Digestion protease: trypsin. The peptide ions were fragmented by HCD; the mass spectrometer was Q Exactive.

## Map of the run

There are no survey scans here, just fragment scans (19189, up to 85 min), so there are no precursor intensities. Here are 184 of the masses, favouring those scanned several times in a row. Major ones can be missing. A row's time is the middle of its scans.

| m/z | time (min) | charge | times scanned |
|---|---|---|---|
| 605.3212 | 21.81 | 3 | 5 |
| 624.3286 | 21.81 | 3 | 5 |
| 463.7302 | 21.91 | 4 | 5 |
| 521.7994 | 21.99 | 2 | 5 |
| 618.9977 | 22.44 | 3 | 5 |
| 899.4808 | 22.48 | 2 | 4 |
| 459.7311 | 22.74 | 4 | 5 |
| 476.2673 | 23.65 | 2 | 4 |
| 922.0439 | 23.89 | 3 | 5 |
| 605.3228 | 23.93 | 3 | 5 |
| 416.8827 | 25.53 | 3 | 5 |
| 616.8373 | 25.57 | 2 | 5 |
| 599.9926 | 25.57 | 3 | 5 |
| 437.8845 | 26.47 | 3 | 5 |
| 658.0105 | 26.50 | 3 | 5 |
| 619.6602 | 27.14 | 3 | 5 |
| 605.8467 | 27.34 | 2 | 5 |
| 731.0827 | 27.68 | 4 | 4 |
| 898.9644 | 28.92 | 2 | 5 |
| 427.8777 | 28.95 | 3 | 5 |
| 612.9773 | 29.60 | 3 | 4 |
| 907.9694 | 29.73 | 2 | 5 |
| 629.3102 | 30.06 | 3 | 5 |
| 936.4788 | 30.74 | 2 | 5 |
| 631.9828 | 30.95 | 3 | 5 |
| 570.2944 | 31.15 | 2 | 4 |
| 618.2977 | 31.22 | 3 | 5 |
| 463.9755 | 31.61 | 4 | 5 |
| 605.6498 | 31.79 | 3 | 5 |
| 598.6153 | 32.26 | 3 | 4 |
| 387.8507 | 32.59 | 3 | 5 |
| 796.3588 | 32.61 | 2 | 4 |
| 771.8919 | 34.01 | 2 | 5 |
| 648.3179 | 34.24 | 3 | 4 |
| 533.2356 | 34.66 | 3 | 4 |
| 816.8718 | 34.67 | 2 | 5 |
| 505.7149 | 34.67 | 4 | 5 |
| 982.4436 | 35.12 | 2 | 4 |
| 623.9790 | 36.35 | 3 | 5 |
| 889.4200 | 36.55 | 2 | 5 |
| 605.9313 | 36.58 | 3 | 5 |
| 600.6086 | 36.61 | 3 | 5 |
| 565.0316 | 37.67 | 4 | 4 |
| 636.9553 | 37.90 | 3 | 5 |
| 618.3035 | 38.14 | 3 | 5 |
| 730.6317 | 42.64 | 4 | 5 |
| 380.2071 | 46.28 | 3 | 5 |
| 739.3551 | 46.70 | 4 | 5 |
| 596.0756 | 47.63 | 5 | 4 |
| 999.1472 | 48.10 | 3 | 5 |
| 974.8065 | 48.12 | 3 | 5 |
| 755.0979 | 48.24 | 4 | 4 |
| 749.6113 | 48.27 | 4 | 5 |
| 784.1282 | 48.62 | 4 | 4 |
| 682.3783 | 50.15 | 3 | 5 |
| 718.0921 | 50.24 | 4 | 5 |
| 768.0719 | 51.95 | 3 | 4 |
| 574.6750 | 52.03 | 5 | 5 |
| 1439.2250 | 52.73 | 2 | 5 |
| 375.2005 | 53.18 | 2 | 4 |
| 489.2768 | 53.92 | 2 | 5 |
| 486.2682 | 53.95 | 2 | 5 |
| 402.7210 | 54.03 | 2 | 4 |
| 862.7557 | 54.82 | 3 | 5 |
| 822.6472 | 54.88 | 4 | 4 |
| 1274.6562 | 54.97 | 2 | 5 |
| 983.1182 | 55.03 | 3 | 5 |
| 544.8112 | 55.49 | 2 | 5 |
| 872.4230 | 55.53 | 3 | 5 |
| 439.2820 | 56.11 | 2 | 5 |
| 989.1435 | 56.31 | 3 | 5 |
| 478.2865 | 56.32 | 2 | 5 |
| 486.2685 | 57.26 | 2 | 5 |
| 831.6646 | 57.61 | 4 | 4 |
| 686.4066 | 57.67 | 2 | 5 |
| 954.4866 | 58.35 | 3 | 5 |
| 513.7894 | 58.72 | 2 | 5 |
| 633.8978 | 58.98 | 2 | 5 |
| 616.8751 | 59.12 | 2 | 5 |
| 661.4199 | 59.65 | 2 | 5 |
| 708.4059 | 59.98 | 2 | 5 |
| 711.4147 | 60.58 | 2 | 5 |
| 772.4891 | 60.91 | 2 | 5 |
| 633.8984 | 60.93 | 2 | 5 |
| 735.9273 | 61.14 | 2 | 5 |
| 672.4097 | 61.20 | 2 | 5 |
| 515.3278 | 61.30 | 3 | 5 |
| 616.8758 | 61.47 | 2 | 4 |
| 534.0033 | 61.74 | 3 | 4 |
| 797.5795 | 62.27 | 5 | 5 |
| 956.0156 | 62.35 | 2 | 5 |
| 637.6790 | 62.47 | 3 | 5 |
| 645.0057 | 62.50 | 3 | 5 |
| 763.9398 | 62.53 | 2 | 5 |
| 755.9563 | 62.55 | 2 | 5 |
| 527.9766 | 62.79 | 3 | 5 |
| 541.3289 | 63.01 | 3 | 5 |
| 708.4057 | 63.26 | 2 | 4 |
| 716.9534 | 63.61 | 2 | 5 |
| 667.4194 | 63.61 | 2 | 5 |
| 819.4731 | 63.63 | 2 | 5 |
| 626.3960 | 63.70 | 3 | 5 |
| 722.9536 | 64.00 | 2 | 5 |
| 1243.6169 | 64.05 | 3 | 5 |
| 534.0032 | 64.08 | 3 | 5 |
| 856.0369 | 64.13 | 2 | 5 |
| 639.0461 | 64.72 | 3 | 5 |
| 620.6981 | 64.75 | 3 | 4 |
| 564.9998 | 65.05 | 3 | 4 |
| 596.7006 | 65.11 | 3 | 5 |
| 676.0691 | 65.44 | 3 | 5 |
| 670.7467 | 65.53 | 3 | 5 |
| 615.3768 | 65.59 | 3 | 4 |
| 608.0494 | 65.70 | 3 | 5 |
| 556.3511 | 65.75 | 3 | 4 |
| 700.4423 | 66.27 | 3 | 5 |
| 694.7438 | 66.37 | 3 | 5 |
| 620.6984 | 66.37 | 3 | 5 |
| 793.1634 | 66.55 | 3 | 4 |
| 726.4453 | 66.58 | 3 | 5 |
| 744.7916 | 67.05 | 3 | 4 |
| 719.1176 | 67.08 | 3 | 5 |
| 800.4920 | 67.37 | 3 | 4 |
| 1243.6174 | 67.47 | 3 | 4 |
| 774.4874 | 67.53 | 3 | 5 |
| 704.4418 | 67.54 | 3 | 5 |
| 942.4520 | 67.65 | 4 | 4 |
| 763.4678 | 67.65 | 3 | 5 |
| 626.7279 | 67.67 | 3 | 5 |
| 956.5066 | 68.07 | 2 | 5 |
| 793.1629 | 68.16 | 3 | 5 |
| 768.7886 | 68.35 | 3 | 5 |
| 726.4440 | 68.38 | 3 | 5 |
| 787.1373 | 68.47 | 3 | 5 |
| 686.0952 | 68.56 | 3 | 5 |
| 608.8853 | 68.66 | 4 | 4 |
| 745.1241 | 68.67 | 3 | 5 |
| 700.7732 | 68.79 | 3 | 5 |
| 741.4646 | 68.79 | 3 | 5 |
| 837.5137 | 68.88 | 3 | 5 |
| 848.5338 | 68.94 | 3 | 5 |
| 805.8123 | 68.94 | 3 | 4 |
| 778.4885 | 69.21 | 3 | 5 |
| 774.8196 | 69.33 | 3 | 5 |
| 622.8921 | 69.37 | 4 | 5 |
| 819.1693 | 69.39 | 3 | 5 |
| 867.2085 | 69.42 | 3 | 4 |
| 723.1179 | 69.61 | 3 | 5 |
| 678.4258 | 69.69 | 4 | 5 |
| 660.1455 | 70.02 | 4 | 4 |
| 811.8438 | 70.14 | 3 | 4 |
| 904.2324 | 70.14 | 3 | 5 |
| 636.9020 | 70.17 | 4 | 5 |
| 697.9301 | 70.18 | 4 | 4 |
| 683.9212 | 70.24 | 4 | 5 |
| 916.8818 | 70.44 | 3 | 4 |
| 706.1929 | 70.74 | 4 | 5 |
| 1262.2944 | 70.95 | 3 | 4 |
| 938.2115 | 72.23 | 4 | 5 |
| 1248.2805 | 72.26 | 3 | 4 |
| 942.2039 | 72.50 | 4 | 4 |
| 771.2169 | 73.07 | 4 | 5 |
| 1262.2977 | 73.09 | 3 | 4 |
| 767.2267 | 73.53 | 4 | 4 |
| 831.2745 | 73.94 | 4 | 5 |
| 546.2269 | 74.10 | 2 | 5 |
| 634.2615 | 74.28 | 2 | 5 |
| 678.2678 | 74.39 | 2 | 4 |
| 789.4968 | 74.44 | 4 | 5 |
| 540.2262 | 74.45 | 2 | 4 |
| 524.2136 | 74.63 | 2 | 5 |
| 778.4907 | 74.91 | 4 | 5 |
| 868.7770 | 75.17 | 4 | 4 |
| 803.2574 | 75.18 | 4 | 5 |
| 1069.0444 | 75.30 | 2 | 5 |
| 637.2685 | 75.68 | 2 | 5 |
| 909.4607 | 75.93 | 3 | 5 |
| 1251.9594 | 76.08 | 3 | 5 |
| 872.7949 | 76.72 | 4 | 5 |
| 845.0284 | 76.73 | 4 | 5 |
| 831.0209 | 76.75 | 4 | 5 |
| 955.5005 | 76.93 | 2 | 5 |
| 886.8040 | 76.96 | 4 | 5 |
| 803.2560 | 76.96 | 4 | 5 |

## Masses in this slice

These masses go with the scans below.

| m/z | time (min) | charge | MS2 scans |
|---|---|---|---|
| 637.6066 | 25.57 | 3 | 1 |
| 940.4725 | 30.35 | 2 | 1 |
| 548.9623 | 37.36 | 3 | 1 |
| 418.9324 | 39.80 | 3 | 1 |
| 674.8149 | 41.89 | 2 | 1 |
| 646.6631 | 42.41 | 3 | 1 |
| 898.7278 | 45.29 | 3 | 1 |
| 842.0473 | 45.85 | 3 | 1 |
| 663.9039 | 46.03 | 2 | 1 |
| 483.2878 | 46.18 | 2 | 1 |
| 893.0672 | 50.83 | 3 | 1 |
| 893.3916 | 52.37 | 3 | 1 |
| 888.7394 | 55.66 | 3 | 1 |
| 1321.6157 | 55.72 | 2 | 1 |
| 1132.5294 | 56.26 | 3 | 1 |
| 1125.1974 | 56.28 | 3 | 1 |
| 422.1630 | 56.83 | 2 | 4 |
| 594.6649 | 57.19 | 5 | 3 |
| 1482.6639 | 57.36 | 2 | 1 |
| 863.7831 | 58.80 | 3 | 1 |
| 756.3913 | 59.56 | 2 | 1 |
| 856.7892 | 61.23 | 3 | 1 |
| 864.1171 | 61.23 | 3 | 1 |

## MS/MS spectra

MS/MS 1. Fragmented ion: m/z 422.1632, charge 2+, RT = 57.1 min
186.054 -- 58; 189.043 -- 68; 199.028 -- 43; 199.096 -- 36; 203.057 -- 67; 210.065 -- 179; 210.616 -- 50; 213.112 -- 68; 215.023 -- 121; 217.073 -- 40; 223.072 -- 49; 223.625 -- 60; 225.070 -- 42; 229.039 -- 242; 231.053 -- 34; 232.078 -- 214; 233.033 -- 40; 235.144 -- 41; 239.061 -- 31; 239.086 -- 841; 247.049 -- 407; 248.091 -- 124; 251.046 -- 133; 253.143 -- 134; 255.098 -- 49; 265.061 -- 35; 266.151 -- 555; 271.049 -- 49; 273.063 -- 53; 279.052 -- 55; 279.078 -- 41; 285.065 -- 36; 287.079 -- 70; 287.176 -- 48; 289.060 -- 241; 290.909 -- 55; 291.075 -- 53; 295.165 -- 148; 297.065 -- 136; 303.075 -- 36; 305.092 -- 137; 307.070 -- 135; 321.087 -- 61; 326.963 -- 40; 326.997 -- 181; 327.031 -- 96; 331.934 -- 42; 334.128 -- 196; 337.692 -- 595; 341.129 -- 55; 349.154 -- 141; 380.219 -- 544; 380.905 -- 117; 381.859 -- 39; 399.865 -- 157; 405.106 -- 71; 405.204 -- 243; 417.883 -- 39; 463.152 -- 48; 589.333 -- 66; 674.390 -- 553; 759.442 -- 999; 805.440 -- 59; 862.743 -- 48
Matches: no reliable match

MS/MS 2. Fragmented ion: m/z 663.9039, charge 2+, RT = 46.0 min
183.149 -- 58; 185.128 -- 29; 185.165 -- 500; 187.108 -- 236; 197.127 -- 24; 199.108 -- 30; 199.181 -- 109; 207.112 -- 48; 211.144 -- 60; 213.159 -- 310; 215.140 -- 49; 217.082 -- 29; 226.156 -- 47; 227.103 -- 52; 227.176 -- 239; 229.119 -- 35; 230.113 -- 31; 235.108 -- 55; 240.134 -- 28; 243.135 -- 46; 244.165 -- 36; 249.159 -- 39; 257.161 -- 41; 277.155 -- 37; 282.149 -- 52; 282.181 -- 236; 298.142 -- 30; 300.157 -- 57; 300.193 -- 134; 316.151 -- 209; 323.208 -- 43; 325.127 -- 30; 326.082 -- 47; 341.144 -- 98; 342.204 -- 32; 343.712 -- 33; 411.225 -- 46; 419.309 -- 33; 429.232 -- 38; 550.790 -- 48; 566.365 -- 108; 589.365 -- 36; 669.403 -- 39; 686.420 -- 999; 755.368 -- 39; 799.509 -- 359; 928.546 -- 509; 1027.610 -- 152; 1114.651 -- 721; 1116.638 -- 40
Matches:
* LVSVELPTTIVR (99%)
Peak labels:
183.15,internal LP-CO
185.17,a2
187.11,internal VS
197.13,internal TI-H2O
199.11,internal PT
211.14,internal LP
213.16,b2
215.14,internal TI
229.12,internal VE
243.14,internal EL
257.16,y2-NH3
282.18,b3-H2O
298.14,internal SVE-H2O
300.16,internal PTT
300.19,b3
316.15,internal SVE
342.20,internal VEL
343.71,y6++
429.23,internal SVEL
589.37,y5
669.40,y6-NH3
686.42,y6
799.51,y7
928.55,y8
1027.61,y9
1114.65,y10

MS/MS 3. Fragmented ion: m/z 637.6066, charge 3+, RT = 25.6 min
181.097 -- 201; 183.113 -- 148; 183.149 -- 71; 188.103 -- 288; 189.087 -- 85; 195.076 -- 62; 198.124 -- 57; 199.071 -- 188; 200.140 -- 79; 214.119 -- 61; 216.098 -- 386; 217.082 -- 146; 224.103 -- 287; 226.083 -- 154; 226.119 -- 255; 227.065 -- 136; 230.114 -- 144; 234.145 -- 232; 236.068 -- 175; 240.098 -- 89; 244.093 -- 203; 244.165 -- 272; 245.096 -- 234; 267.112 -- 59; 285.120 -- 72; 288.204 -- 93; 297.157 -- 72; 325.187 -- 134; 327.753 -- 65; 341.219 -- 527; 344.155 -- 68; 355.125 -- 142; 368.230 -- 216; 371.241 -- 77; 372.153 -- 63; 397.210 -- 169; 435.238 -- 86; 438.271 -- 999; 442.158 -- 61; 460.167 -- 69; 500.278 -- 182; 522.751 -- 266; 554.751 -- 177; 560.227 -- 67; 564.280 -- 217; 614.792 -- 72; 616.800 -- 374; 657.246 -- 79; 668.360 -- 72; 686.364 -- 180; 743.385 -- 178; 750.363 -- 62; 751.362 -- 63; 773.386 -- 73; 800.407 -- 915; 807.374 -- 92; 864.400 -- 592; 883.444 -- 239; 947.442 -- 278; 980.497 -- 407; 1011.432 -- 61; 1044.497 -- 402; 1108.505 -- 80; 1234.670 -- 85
Matches:
* NTSEQDQPM[+15.9949]GGWEM[+15.9949]IR (99%)
Peak labels:
188.10,a2
199.07,b2-NH3
216.10,b2
285.12,b3-H2O
288.20,y2
371.24,y3-CH4SO
372.15,internal QDQ
435.24,y3
460.17,internal SEQD
500.28,y4-CH4SO
522.75,y9-CH4SO++
554.75,y9++
560.23,b5
564.28,y4
657.25,b6-H2O
686.36,y5-CH4SO
743.39,y6-CH4SO
750.36,y5
800.41,y7-CH4SO
807.37,y6
864.40,y7
947.44,y8-CH4SO
1011.43,y8
1044.50,y9-CH4SO
1108.51,y9

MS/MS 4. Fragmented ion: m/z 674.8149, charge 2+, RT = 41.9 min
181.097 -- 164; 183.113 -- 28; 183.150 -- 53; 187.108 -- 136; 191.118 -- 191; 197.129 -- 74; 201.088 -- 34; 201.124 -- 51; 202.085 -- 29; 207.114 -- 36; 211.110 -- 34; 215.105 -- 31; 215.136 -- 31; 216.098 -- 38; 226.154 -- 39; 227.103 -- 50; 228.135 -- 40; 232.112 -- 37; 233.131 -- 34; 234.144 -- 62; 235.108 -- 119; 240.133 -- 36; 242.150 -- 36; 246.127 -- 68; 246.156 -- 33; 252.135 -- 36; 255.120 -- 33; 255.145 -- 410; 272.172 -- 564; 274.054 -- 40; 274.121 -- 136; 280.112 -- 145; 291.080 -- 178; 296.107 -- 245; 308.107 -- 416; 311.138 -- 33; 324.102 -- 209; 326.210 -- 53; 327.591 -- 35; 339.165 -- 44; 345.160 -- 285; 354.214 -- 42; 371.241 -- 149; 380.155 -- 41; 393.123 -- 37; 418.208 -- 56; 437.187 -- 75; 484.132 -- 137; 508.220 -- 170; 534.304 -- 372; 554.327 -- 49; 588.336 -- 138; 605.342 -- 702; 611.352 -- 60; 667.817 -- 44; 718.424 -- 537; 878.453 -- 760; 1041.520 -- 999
Matches:
* FC[+57.0215]YC[+57.0215]LAYVPR (99%)
Peak labels:
197.13,internal VP
207.11,internal AY-CO
235.11,internal AY
246.13,internal C[+57.0215]L-CO
255.15,y2-NH3
272.17,y2
274.12,internal C[+57.0215]L
280.11,a2
296.11,internal C[+57.0215]Y-CO
308.11,b2
324.10,internal C[+57.0215]Y
345.16,internal C[+57.0215]LA
354.21,y3-NH3
371.24,y3
437.19,internal YC[+57.0215]L
484.13,internal C[+57.0215]YC[+57.0215]
508.22,internal YC[+57.0215]LA
534.30,y4
605.34,y5
718.42,y6
878.45,y7
1041.52,y8

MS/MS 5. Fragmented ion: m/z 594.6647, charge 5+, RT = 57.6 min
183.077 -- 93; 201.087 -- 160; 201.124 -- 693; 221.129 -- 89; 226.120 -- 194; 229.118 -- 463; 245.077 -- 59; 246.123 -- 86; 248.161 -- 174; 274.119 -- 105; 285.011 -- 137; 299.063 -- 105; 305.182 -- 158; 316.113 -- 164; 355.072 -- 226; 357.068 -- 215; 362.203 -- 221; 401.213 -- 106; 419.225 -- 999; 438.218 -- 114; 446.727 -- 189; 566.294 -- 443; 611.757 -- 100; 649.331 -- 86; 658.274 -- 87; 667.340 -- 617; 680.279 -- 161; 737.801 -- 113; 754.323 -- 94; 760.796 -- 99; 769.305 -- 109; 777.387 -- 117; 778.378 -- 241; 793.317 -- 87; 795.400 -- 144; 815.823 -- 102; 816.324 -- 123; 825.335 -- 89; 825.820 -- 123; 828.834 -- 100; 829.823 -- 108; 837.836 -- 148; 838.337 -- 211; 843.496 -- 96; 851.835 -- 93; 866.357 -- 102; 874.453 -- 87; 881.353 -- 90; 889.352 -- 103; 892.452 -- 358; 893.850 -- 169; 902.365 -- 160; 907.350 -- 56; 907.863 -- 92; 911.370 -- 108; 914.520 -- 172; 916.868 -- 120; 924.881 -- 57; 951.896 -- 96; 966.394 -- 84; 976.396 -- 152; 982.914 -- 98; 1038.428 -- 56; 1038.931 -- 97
Matches: unidentified

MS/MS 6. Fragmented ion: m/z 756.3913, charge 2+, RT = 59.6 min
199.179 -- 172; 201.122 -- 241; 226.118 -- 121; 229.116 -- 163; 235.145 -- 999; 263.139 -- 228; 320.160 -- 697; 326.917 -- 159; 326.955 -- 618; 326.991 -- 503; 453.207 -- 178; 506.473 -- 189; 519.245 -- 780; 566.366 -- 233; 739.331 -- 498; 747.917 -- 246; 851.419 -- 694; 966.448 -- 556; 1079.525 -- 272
Matches:
* YVGLIDGLIDYDR (99%)
Peak labels:
201.12,internal ID-CO
229.12,internal ID
235.15,a2
263.14,b2
320.16,b3
453.21,y3
851.42,y7
966.45,y8
1079.53,y9

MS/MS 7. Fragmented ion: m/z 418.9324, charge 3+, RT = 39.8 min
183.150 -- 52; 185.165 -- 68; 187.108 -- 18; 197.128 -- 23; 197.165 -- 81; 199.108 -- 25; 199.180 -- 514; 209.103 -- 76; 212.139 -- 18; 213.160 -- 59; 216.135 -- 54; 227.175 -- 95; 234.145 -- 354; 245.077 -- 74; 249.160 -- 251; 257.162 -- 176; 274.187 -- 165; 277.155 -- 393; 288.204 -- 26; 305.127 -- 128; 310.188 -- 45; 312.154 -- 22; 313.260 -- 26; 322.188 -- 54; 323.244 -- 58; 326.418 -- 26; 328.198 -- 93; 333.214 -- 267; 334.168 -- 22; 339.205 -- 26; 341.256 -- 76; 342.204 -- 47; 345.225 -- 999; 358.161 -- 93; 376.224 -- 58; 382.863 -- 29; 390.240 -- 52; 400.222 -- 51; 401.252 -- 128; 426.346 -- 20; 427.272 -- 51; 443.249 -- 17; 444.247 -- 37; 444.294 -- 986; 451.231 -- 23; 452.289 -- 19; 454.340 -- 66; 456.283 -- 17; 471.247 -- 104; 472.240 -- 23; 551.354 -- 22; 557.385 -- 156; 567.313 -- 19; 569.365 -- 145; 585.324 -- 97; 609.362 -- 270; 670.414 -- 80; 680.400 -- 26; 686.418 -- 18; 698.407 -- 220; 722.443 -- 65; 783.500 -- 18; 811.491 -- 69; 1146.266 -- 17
Matches:
* KVLIDELVAVR (99%)
Peak labels:
185.17,internal VL-CO
213.16,internal VL
245.08,internal DE
257.16,y2-NH3
274.19,y2
313.26,a3
323.24,b3-H2O
328.20,y3-NH3
341.26,b3
342.20,internal LID
345.23,y3
358.16,internal IDE
426.35,a4
427.27,y4-NH3
444.29,y4
454.34,b4
471.25,internal LIDE
551.35,b5-H2O
557.39,y5
569.37,b5
670.41,a6
680.40,b6-H2O
686.42,y6
698.41,b6
783.50,a7
811.49,b7
Likely co-fragmented peptide: LIYLVSK (2+), giving b2 227.18, y2 234.15, y3 333.21, b3 390.24, y5 609.36, y6 722.44

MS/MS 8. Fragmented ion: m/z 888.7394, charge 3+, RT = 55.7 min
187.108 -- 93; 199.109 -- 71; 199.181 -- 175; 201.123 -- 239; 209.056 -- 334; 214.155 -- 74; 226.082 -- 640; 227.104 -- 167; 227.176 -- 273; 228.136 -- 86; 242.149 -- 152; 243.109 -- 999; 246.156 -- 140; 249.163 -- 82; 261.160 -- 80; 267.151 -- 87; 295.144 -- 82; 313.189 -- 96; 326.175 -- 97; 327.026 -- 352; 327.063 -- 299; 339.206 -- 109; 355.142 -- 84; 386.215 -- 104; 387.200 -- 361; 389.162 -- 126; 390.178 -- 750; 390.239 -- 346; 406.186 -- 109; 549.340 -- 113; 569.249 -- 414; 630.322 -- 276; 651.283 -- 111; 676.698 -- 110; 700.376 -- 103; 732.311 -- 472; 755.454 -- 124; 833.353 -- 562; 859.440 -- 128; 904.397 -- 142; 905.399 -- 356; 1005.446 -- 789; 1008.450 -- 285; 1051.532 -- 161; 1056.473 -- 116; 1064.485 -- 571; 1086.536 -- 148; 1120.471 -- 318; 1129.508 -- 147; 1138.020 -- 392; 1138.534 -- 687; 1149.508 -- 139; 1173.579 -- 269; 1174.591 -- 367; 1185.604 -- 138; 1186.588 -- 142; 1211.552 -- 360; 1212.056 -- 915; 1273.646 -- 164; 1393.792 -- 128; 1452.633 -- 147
Matches:
* NQFFLQLNSVTTEDTATYYC[+57.0215]AR, carrying a sodium ion in place of a proton (+21.982 Da) at an undetermined site (90%)
Peak labels:
187.11,internal SV
201.12,internal VT
214.16,internal LQ-CO
226.08,b2-NH3
228.14,internal LN
242.15,internal LQ
243.11,b2
246.16,y2
261.16,internal FL
267.15,internal FF-CO
295.14,internal FF
389.16,y3-NH3
390.18,b3
406.19,y3
569.25,y4
732.31,y5
833.35,y6
904.40,y7
1005.45,y8
1064.49,y18++
1120.47,y9
1129.51,y19-NH3++
1138.02,y19++
1174.59,b10-NH3
1211.55,y20++
1212.06,y20++ iso1

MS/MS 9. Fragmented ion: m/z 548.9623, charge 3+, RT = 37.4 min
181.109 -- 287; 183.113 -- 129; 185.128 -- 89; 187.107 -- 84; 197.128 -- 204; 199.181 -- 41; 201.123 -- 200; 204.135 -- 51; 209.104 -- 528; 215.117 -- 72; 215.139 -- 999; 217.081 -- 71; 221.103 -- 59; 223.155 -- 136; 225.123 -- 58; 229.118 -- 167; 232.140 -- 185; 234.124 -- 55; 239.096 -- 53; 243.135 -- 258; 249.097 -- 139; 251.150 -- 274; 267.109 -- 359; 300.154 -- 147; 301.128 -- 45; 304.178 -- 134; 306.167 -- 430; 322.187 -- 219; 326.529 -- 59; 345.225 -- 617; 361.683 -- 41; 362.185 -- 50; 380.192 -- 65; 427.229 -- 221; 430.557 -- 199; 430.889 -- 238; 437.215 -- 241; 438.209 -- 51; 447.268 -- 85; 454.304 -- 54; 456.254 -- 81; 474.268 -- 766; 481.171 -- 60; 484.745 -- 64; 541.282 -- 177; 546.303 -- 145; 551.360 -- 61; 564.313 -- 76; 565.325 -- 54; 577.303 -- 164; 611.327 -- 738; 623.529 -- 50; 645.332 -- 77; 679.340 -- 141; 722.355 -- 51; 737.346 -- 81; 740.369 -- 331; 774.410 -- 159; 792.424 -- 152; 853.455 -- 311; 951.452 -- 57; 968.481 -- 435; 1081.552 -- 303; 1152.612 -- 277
Matches:
* ELLHAIDLEHEIGR (99%)
Peak labels:
181.11,internal HA-CO
185.13,internal AI
201.12,internal ID-CO
209.10,internal HA
215.12,y2-NH3
215.14,a2
223.16,internal LH-CO
225.12,b2-H2O
229.12,internal ID
232.14,y2
243.14,b2
249.10,internal EH-H2O
251.15,internal LH
267.11,internal EH
300.15,internal AID
306.17,y5++
322.19,internal LHA
345.23,y3
361.68,y6-H2O++
362.19,internal LEH-H2O
380.19,internal LEH
427.23,y7++
430.56,y11+++
430.89,y11+++ iso1
437.22,internal HAID
456.25,y4-H2O
474.27,y4
484.75,y8++
541.28,y9++
546.30,b5-H2O
564.31,b5
577.30,b10-H2O++
611.33,y5
645.33,y11++
722.36,y6-H2O
740.37,y6
774.41,b7-H2O
792.42,b7
853.46,y7
951.45,y8-NH3
968.48,y8
1081.55,y9
1152.61,y10

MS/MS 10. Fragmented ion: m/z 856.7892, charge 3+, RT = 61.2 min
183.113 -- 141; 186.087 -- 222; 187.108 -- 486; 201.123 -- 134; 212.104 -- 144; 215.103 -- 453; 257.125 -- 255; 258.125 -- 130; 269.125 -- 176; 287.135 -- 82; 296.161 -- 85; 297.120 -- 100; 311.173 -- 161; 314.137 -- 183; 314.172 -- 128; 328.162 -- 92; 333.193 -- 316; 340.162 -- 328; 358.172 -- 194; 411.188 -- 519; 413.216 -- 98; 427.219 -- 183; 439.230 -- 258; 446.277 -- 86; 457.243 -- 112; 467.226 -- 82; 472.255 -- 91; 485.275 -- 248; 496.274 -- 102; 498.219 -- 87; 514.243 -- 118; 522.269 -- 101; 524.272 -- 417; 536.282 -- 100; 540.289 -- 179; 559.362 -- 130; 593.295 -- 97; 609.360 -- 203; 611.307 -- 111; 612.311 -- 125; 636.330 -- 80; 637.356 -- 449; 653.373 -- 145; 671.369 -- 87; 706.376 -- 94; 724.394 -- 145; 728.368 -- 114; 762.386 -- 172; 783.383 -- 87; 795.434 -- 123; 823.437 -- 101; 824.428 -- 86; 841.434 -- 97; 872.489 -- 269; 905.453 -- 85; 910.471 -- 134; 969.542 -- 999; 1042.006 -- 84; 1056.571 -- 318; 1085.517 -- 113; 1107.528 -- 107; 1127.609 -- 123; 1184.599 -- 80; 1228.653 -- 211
Matches:
* AGQTVTIWAANAGVTASPPTDLIWK (99%)
Peak labels:
257.13,b3
269.13,internal GQT-H2O
287.14,internal GQT
296.16,internal PPT
314.14,internal PTD
328.16,internal AANA
333.19,y2
340.16,b4-H2O
358.17,b4
411.19,internal PPTD
427.22,internal PTDL
439.23,b5-H2O
446.28,y3
457.24,b5
472.26,internal TIWA
485.28,y8++
524.27,internal PPTDL
559.36,y4
637.36,internal PPTDLI
671.37,b7
872.49,y7
910.47,b9-H2O
969.54,y8
1056.57,y9
1127.61,y10
1184.60,b12
1228.65,y11

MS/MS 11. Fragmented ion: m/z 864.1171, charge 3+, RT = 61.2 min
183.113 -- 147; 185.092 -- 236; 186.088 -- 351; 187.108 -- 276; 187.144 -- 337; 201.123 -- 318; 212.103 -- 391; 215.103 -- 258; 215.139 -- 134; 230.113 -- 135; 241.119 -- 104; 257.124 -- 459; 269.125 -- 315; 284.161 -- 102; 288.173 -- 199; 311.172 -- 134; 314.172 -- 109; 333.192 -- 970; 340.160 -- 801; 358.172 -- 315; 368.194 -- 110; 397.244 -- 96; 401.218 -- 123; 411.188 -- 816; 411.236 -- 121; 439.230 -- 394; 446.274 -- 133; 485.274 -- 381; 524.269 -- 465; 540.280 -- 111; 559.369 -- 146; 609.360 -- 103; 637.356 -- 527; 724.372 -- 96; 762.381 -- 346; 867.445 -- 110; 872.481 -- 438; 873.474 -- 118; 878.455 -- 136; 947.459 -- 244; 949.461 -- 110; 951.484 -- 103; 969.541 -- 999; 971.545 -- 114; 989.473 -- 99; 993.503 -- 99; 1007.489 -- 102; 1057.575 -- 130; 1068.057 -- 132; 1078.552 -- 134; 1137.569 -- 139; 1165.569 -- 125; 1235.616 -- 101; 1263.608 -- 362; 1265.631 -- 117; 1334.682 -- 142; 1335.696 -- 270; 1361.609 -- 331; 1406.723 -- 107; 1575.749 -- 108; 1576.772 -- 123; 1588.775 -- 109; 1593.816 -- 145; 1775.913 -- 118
Matches: no peptide assigned

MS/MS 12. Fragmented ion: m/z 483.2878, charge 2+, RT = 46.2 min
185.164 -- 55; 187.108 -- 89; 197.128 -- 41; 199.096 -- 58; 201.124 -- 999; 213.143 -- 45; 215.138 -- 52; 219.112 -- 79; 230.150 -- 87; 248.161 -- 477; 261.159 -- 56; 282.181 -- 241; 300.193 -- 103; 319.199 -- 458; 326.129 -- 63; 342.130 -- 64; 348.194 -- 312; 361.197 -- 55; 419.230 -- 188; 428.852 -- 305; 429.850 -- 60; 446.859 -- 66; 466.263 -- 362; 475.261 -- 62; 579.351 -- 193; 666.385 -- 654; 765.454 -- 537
Matches:
* SLVSLFATK (99%)
Peak labels:
187.11,internal VS
201.12,b2
219.11,internal FA
230.15,y2-H2O
248.16,y2
261.16,internal LF
282.18,b3-H2O
300.19,b3
319.20,y3
348.19,internal SLF
419.23,internal SLFA
466.26,y4
579.35,y5
666.39,y6
765.45,y7

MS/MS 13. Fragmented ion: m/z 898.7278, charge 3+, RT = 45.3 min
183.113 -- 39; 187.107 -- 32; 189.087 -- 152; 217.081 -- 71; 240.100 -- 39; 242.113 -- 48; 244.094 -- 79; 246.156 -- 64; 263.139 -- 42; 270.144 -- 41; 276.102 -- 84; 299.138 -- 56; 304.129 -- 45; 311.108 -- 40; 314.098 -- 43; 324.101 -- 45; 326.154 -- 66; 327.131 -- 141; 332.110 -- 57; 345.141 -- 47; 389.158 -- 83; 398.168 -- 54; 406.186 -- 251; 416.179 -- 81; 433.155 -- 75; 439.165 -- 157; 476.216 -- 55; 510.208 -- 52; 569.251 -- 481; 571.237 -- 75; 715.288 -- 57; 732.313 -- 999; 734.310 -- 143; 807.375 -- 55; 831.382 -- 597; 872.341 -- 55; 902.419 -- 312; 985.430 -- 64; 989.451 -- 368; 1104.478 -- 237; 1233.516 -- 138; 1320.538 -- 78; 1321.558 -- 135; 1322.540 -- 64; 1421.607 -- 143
Matches:
* SSSTAYM[+15.9949]ELSSLTSEDSAVYYC[+57.0215]AR (55%)
* SSSTAYM[+15.9949]QLSSLTSEDSAVYYC[+57.0215]AR at M+1 (35%)
Peak labels (best match):
189.09,internal ST
217.08,internal SE
244.09,b3-H2O
246.16,y2
263.14,internal VY
299.14,internal YY-CO
311.11,internal YM[+15.9949]
314.10,internal SED-H2O
324.10,internal YC[+57.0215]
327.13,internal YY
332.11,internal SED
345.14,b4-H2O
389.16,y3-NH3
406.19,y3
416.18,b5-H2O
433.16,internal TSED
569.25,y4
715.29,y5-NH3
732.31,y5
831.38,y6
902.42,y7
989.45,y8
1104.48,y9
1233.52,y10
1421.61,y12

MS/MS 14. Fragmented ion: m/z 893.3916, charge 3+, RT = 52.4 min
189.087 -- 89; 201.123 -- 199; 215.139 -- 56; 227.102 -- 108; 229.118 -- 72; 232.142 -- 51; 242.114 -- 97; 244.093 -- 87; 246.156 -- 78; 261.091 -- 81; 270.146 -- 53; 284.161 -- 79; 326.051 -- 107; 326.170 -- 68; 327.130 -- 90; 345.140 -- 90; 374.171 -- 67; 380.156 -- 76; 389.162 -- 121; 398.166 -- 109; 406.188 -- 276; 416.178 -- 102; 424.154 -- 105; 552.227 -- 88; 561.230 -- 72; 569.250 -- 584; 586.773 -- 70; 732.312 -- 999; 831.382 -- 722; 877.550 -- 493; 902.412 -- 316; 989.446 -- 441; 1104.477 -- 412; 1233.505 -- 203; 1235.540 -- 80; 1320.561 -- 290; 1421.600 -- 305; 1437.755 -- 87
Matches:
* SSSTAYMELSSLTSEDSAVYYC[+57.0215]AR (90%)
Peak labels:
189.09,internal ST
201.12,internal LS
215.14,internal LT
244.09,b3-H2O
246.16,y2
261.09,internal ME
345.14,b4-H2O
374.17,internal MEL
389.16,y3-NH3
406.19,y3
416.18,b5-H2O
424.15,internal YME
552.23,y4-NH3
569.25,y4
732.31,y5
831.38,y6
902.41,y7
989.45,y8
1104.48,y9
1320.56,y11
1421.60,y12

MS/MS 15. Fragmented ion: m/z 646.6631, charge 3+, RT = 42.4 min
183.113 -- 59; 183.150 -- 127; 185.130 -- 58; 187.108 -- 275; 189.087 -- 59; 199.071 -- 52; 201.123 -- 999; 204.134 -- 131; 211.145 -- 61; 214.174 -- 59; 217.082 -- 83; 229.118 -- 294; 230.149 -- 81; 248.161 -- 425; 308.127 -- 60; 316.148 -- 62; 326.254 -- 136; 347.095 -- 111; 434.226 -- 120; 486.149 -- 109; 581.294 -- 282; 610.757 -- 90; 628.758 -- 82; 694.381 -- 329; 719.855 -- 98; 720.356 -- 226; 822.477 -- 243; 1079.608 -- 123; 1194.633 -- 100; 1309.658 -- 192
Matches:
* ASIDIEDDGSIKIFGETK (99%)
Peak labels:
230.15,y2-H2O
248.16,y2
434.23,y4
581.29,y5
694.38,y6
719.86,y13++
822.48,y7
1079.61,y10
1194.63,y11
1309.66,y12

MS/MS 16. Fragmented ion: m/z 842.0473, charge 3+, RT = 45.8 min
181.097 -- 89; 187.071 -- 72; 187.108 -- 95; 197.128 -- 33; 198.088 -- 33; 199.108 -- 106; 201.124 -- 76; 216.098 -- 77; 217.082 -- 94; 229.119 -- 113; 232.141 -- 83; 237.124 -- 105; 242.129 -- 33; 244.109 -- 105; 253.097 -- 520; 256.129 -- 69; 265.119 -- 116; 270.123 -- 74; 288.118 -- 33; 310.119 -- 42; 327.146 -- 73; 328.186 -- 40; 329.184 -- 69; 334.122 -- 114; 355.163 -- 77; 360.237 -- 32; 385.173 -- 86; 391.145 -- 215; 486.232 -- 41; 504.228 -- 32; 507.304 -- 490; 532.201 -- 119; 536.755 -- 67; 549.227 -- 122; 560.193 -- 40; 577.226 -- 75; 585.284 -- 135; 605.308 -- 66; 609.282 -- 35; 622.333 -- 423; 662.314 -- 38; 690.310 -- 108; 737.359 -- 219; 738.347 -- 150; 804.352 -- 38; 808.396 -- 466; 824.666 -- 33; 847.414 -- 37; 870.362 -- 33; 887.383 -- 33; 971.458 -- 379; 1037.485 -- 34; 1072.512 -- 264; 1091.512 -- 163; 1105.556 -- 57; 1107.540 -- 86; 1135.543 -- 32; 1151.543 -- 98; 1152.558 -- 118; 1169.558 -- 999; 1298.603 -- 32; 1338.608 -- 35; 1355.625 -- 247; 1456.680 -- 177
Matches:
* WM[+15.9949]GWINTYTGEPTYADDFKGR (98%)
Peak labels:
181.10,internal PT-H2O
187.07,internal GE
198.09,internal NT-H2O
199.11,internal PT
216.10,internal NT
232.14,y2
237.12,internal TY-CO
244.11,internal GW
265.12,internal TY
270.12,b2-CH4SO
288.12,internal TGE
327.15,b3-CH4SO
329.18,internal INT
334.12,b2
360.24,y3
385.17,internal TGEP
391.15,b3
486.23,y8++
504.23,internal M[+15.9949]GWI
507.30,y4
536.76,y9++
549.23,a4
577.23,b4
585.28,y10++
605.31,y5-NH3
622.33,y5
662.31,a5
690.31,b5
737.36,y6
804.35,b6
808.40,y7
887.38,b7-H2O
971.46,y8
1072.51,y9
1151.54,y10-H2O
1169.56,y10
1298.60,y11
1338.61,y12-NH3
1355.63,y12
1456.68,y13

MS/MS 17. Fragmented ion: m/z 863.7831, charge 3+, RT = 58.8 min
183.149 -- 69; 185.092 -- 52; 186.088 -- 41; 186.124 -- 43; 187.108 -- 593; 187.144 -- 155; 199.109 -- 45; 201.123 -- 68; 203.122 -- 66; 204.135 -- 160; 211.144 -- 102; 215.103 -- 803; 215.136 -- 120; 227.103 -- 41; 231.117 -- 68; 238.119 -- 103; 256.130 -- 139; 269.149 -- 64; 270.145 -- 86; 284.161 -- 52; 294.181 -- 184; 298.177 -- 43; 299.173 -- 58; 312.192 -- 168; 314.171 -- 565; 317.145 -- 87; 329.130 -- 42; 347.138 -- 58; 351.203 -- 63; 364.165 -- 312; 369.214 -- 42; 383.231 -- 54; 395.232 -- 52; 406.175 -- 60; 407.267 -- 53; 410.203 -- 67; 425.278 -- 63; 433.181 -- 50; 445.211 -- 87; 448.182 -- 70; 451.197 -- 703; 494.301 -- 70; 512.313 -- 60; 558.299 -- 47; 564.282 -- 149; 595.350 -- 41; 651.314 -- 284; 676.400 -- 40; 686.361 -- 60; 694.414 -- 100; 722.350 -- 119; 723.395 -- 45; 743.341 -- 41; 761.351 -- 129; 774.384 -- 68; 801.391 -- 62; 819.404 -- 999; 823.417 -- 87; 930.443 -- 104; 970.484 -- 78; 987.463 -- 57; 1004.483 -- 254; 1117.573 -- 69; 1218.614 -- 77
Matches: not identified

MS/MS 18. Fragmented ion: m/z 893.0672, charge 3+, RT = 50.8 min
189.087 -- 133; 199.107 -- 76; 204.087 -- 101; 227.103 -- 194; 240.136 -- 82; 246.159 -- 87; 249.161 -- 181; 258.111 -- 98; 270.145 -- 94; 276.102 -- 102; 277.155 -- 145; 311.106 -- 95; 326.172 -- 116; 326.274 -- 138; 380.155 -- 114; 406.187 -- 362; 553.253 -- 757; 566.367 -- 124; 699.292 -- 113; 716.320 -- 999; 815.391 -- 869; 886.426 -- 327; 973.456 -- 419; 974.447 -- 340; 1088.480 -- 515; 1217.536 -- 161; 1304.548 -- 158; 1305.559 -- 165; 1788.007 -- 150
Matches:
* SSSTAYM[+15.9949]QLSSLTSEDSAVYFC[+57.0215]AR (90%)
Peak labels:
189.09,internal ST
246.16,y2
276.10,internal M[+15.9949]Q
311.11,internal YM[+15.9949]
406.19,y3
553.25,y4
699.29,y5-NH3
716.32,y5
815.39,y6
886.43,y7
973.46,y8
1088.48,y9
1217.54,y10
1304.55,y11
1305.56,y11 iso1

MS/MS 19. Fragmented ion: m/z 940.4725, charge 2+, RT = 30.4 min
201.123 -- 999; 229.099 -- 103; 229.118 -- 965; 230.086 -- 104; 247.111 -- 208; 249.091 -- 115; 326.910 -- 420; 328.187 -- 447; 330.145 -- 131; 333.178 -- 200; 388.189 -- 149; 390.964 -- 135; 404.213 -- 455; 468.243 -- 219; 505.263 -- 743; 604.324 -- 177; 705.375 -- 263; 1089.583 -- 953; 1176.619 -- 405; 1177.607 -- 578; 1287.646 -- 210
Matches:
* DIVM[+15.9949]TQSPSSLTVTAGEK (99%)
Peak labels:
201.12,a2
229.12,b2
247.11,internal VM[+15.9949]
249.09,internal M[+15.9949]T
328.19,b3
333.18,y3
404.21,y4
505.26,y5
604.32,y6
705.38,y7
1089.58,y11
1176.62,y12
1287.65,y13-NH3

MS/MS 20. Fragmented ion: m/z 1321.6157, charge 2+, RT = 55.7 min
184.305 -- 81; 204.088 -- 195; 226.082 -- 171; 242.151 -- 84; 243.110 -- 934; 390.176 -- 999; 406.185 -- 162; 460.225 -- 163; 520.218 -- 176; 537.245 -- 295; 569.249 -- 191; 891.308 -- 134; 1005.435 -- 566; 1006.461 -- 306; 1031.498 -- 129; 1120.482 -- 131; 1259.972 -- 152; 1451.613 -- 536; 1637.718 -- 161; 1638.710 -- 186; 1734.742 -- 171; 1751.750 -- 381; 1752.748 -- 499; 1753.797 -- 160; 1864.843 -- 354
Relative to scan 8, this peptide measures about 21.98 Da lighter. Recurring here: that scan's b2, b3, y3, y4, y8 and y9.
Matches:
* NQFFLQLNSVTTEDTATYYC[+57.0215]AR (99%)
Peak labels:
226.08,b2-NH3
242.15,internal LQ
243.11,b2
390.18,b3
406.19,y3
520.22,b4-NH3
537.25,b4
569.25,y4
1005.44,y8
1120.48,y9
1451.61,y12
1637.72,y14
1638.71,y14 iso1
1734.74,y15-NH3
1751.75,y15
1752.75,y15 iso1
1864.84,y16

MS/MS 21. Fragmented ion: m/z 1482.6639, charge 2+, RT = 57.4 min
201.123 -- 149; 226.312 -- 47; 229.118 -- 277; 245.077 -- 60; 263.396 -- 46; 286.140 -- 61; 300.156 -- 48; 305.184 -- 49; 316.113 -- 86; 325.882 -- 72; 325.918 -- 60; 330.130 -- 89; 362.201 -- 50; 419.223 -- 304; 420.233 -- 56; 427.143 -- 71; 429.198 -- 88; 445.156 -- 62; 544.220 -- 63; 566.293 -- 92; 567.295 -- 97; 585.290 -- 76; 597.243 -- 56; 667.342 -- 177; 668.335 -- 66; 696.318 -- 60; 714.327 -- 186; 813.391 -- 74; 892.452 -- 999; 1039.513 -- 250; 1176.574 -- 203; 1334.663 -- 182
Matches:
* EAEDVGVYYC[+57.0215]M[+15.9949]QQREYPYTFGGGTK (90%)
Peak labels:
305.18,y3
316.11,internal AED
330.13,b3
362.20,y4
419.22,y5
427.14,b4-H2O
445.16,b4
544.22,b5
566.29,y6
667.34,y7
813.39,y8-NH3

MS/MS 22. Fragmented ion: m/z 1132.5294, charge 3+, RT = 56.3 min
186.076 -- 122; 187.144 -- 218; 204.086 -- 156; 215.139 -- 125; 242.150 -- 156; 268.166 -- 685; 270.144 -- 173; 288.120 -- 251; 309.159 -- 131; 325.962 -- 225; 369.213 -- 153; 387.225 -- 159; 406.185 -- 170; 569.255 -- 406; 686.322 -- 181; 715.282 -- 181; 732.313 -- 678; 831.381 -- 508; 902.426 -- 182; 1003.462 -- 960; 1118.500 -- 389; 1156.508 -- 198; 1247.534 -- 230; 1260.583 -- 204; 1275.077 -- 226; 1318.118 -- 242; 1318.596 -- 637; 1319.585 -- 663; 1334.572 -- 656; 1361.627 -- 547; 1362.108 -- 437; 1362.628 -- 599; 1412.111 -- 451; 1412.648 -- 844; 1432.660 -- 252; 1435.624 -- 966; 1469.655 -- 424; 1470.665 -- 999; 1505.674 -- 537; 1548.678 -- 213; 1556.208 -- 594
Matches: no peptide assigned

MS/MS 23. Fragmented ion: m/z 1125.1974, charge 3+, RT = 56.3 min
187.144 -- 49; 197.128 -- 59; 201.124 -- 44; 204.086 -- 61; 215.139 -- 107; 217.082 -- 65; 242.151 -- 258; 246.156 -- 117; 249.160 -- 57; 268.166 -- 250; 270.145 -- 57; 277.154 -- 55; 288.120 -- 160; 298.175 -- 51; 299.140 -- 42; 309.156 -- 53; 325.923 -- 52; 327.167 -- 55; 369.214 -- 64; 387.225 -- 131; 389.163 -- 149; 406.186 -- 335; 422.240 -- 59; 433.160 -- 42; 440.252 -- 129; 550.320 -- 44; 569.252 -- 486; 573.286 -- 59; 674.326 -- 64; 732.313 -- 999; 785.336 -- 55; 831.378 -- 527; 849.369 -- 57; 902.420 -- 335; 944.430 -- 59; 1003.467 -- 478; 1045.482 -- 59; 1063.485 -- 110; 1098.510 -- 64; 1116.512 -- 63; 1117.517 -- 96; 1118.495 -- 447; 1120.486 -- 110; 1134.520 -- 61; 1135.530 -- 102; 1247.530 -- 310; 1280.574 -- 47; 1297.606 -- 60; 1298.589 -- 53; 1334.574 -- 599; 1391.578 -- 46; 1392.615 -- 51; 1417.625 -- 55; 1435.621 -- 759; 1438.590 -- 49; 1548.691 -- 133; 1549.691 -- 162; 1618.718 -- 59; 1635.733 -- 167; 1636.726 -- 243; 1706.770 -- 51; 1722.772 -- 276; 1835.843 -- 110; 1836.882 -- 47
Matches:
* ATITADTSSNTAYLQLSSLTSEDTAVYYC[+57.0215]AR (99%)
Peak labels:
187.14,internal TI-CO
197.13,internal TI-H2O
201.12,internal LS
215.14,internal TI
217.08,internal DT
242.15,internal LQ
246.16,y2
249.16,internal YL-CO
268.17,b3-H2O
277.15,internal YL
288.12,internal TAD
369.21,b4-H2O
387.23,b4
389.16,y3-NH3
406.19,y3
433.16,internal TSED
440.25,b5-H2O
569.25,y4
573.29,b6
674.33,b7
732.31,y5
831.38,y6
902.42,y7
944.43,b10-H2O
1003.47,y8
1045.48,b11-H2O
1063.49,b11
1116.51,b12-H2O
1117.52,b12-NH3
1118.50,y9
1134.52,b12
1247.53,y10
1280.57,b13-NH3
1297.61,b13
1298.59,y23-NH3++
1334.57,y11
1392.62,y25-NH3++
1417.63,y12-H2O
1435.62,y12
1548.69,y13
1549.69,y13 iso1
1618.72,y14-NH3
1635.73,y14
1636.73,y14 iso1
1722.77,y15
1835.84,y16

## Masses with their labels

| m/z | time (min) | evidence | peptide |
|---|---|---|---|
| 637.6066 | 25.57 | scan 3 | NTSEQDQPM[+15.9949]GGWEM[+15.9949]IR |
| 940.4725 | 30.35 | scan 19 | DIVM[+15.9949]TQSPSSLTVTAGEK |
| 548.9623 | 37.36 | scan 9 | ELLHAIDLEHEIGR |
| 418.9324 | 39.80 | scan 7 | KVLIDELVAVR |
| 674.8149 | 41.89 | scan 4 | FC[+57.0215]YC[+57.0215]LAYVPR |
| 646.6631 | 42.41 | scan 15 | ASIDIEDDGSIKIFGETK |
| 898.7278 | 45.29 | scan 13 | SSSTAYM[+15.9949]ELSSLTSEDSAVYYC[+57.0215]AR (uncertain) |
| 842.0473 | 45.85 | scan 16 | WM[+15.9949]GWINTYTGEPTYADDFKGR |
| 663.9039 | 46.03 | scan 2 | LVSVELPTTIVR |
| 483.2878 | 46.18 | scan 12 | SLVSLFATK |
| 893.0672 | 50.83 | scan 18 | SSSTAYM[+15.9949]QLSSLTSEDSAVYFC[+57.0215]AR |
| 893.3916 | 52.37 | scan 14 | SSSTAYMELSSLTSEDSAVYYC[+57.0215]AR |
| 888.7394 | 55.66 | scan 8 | NQFFLQLNSVTTEDTATYYC[+57.0215]AR with a sodium ion in place of a proton (+21.982 Da); the site is not settled |
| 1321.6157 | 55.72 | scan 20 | NQFFLQLNSVTTEDTATYYC[+57.0215]AR |
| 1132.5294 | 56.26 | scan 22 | unknown |
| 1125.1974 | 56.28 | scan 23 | ATITADTSSNTAYLQLSSLTSEDTAVYYC[+57.0215]AR |
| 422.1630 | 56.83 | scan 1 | unknown |
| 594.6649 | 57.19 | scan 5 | unknown |
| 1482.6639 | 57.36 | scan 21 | EAEDVGVYYC[+57.0215]M[+15.9949]QQREYPYTFGGGTK |
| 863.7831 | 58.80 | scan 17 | unknown |
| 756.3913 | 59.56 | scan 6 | YVGLIDGLIDYDR |
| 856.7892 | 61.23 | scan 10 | AGQTVTIWAANAGVTASPPTDLIWK |
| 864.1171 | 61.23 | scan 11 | unknown |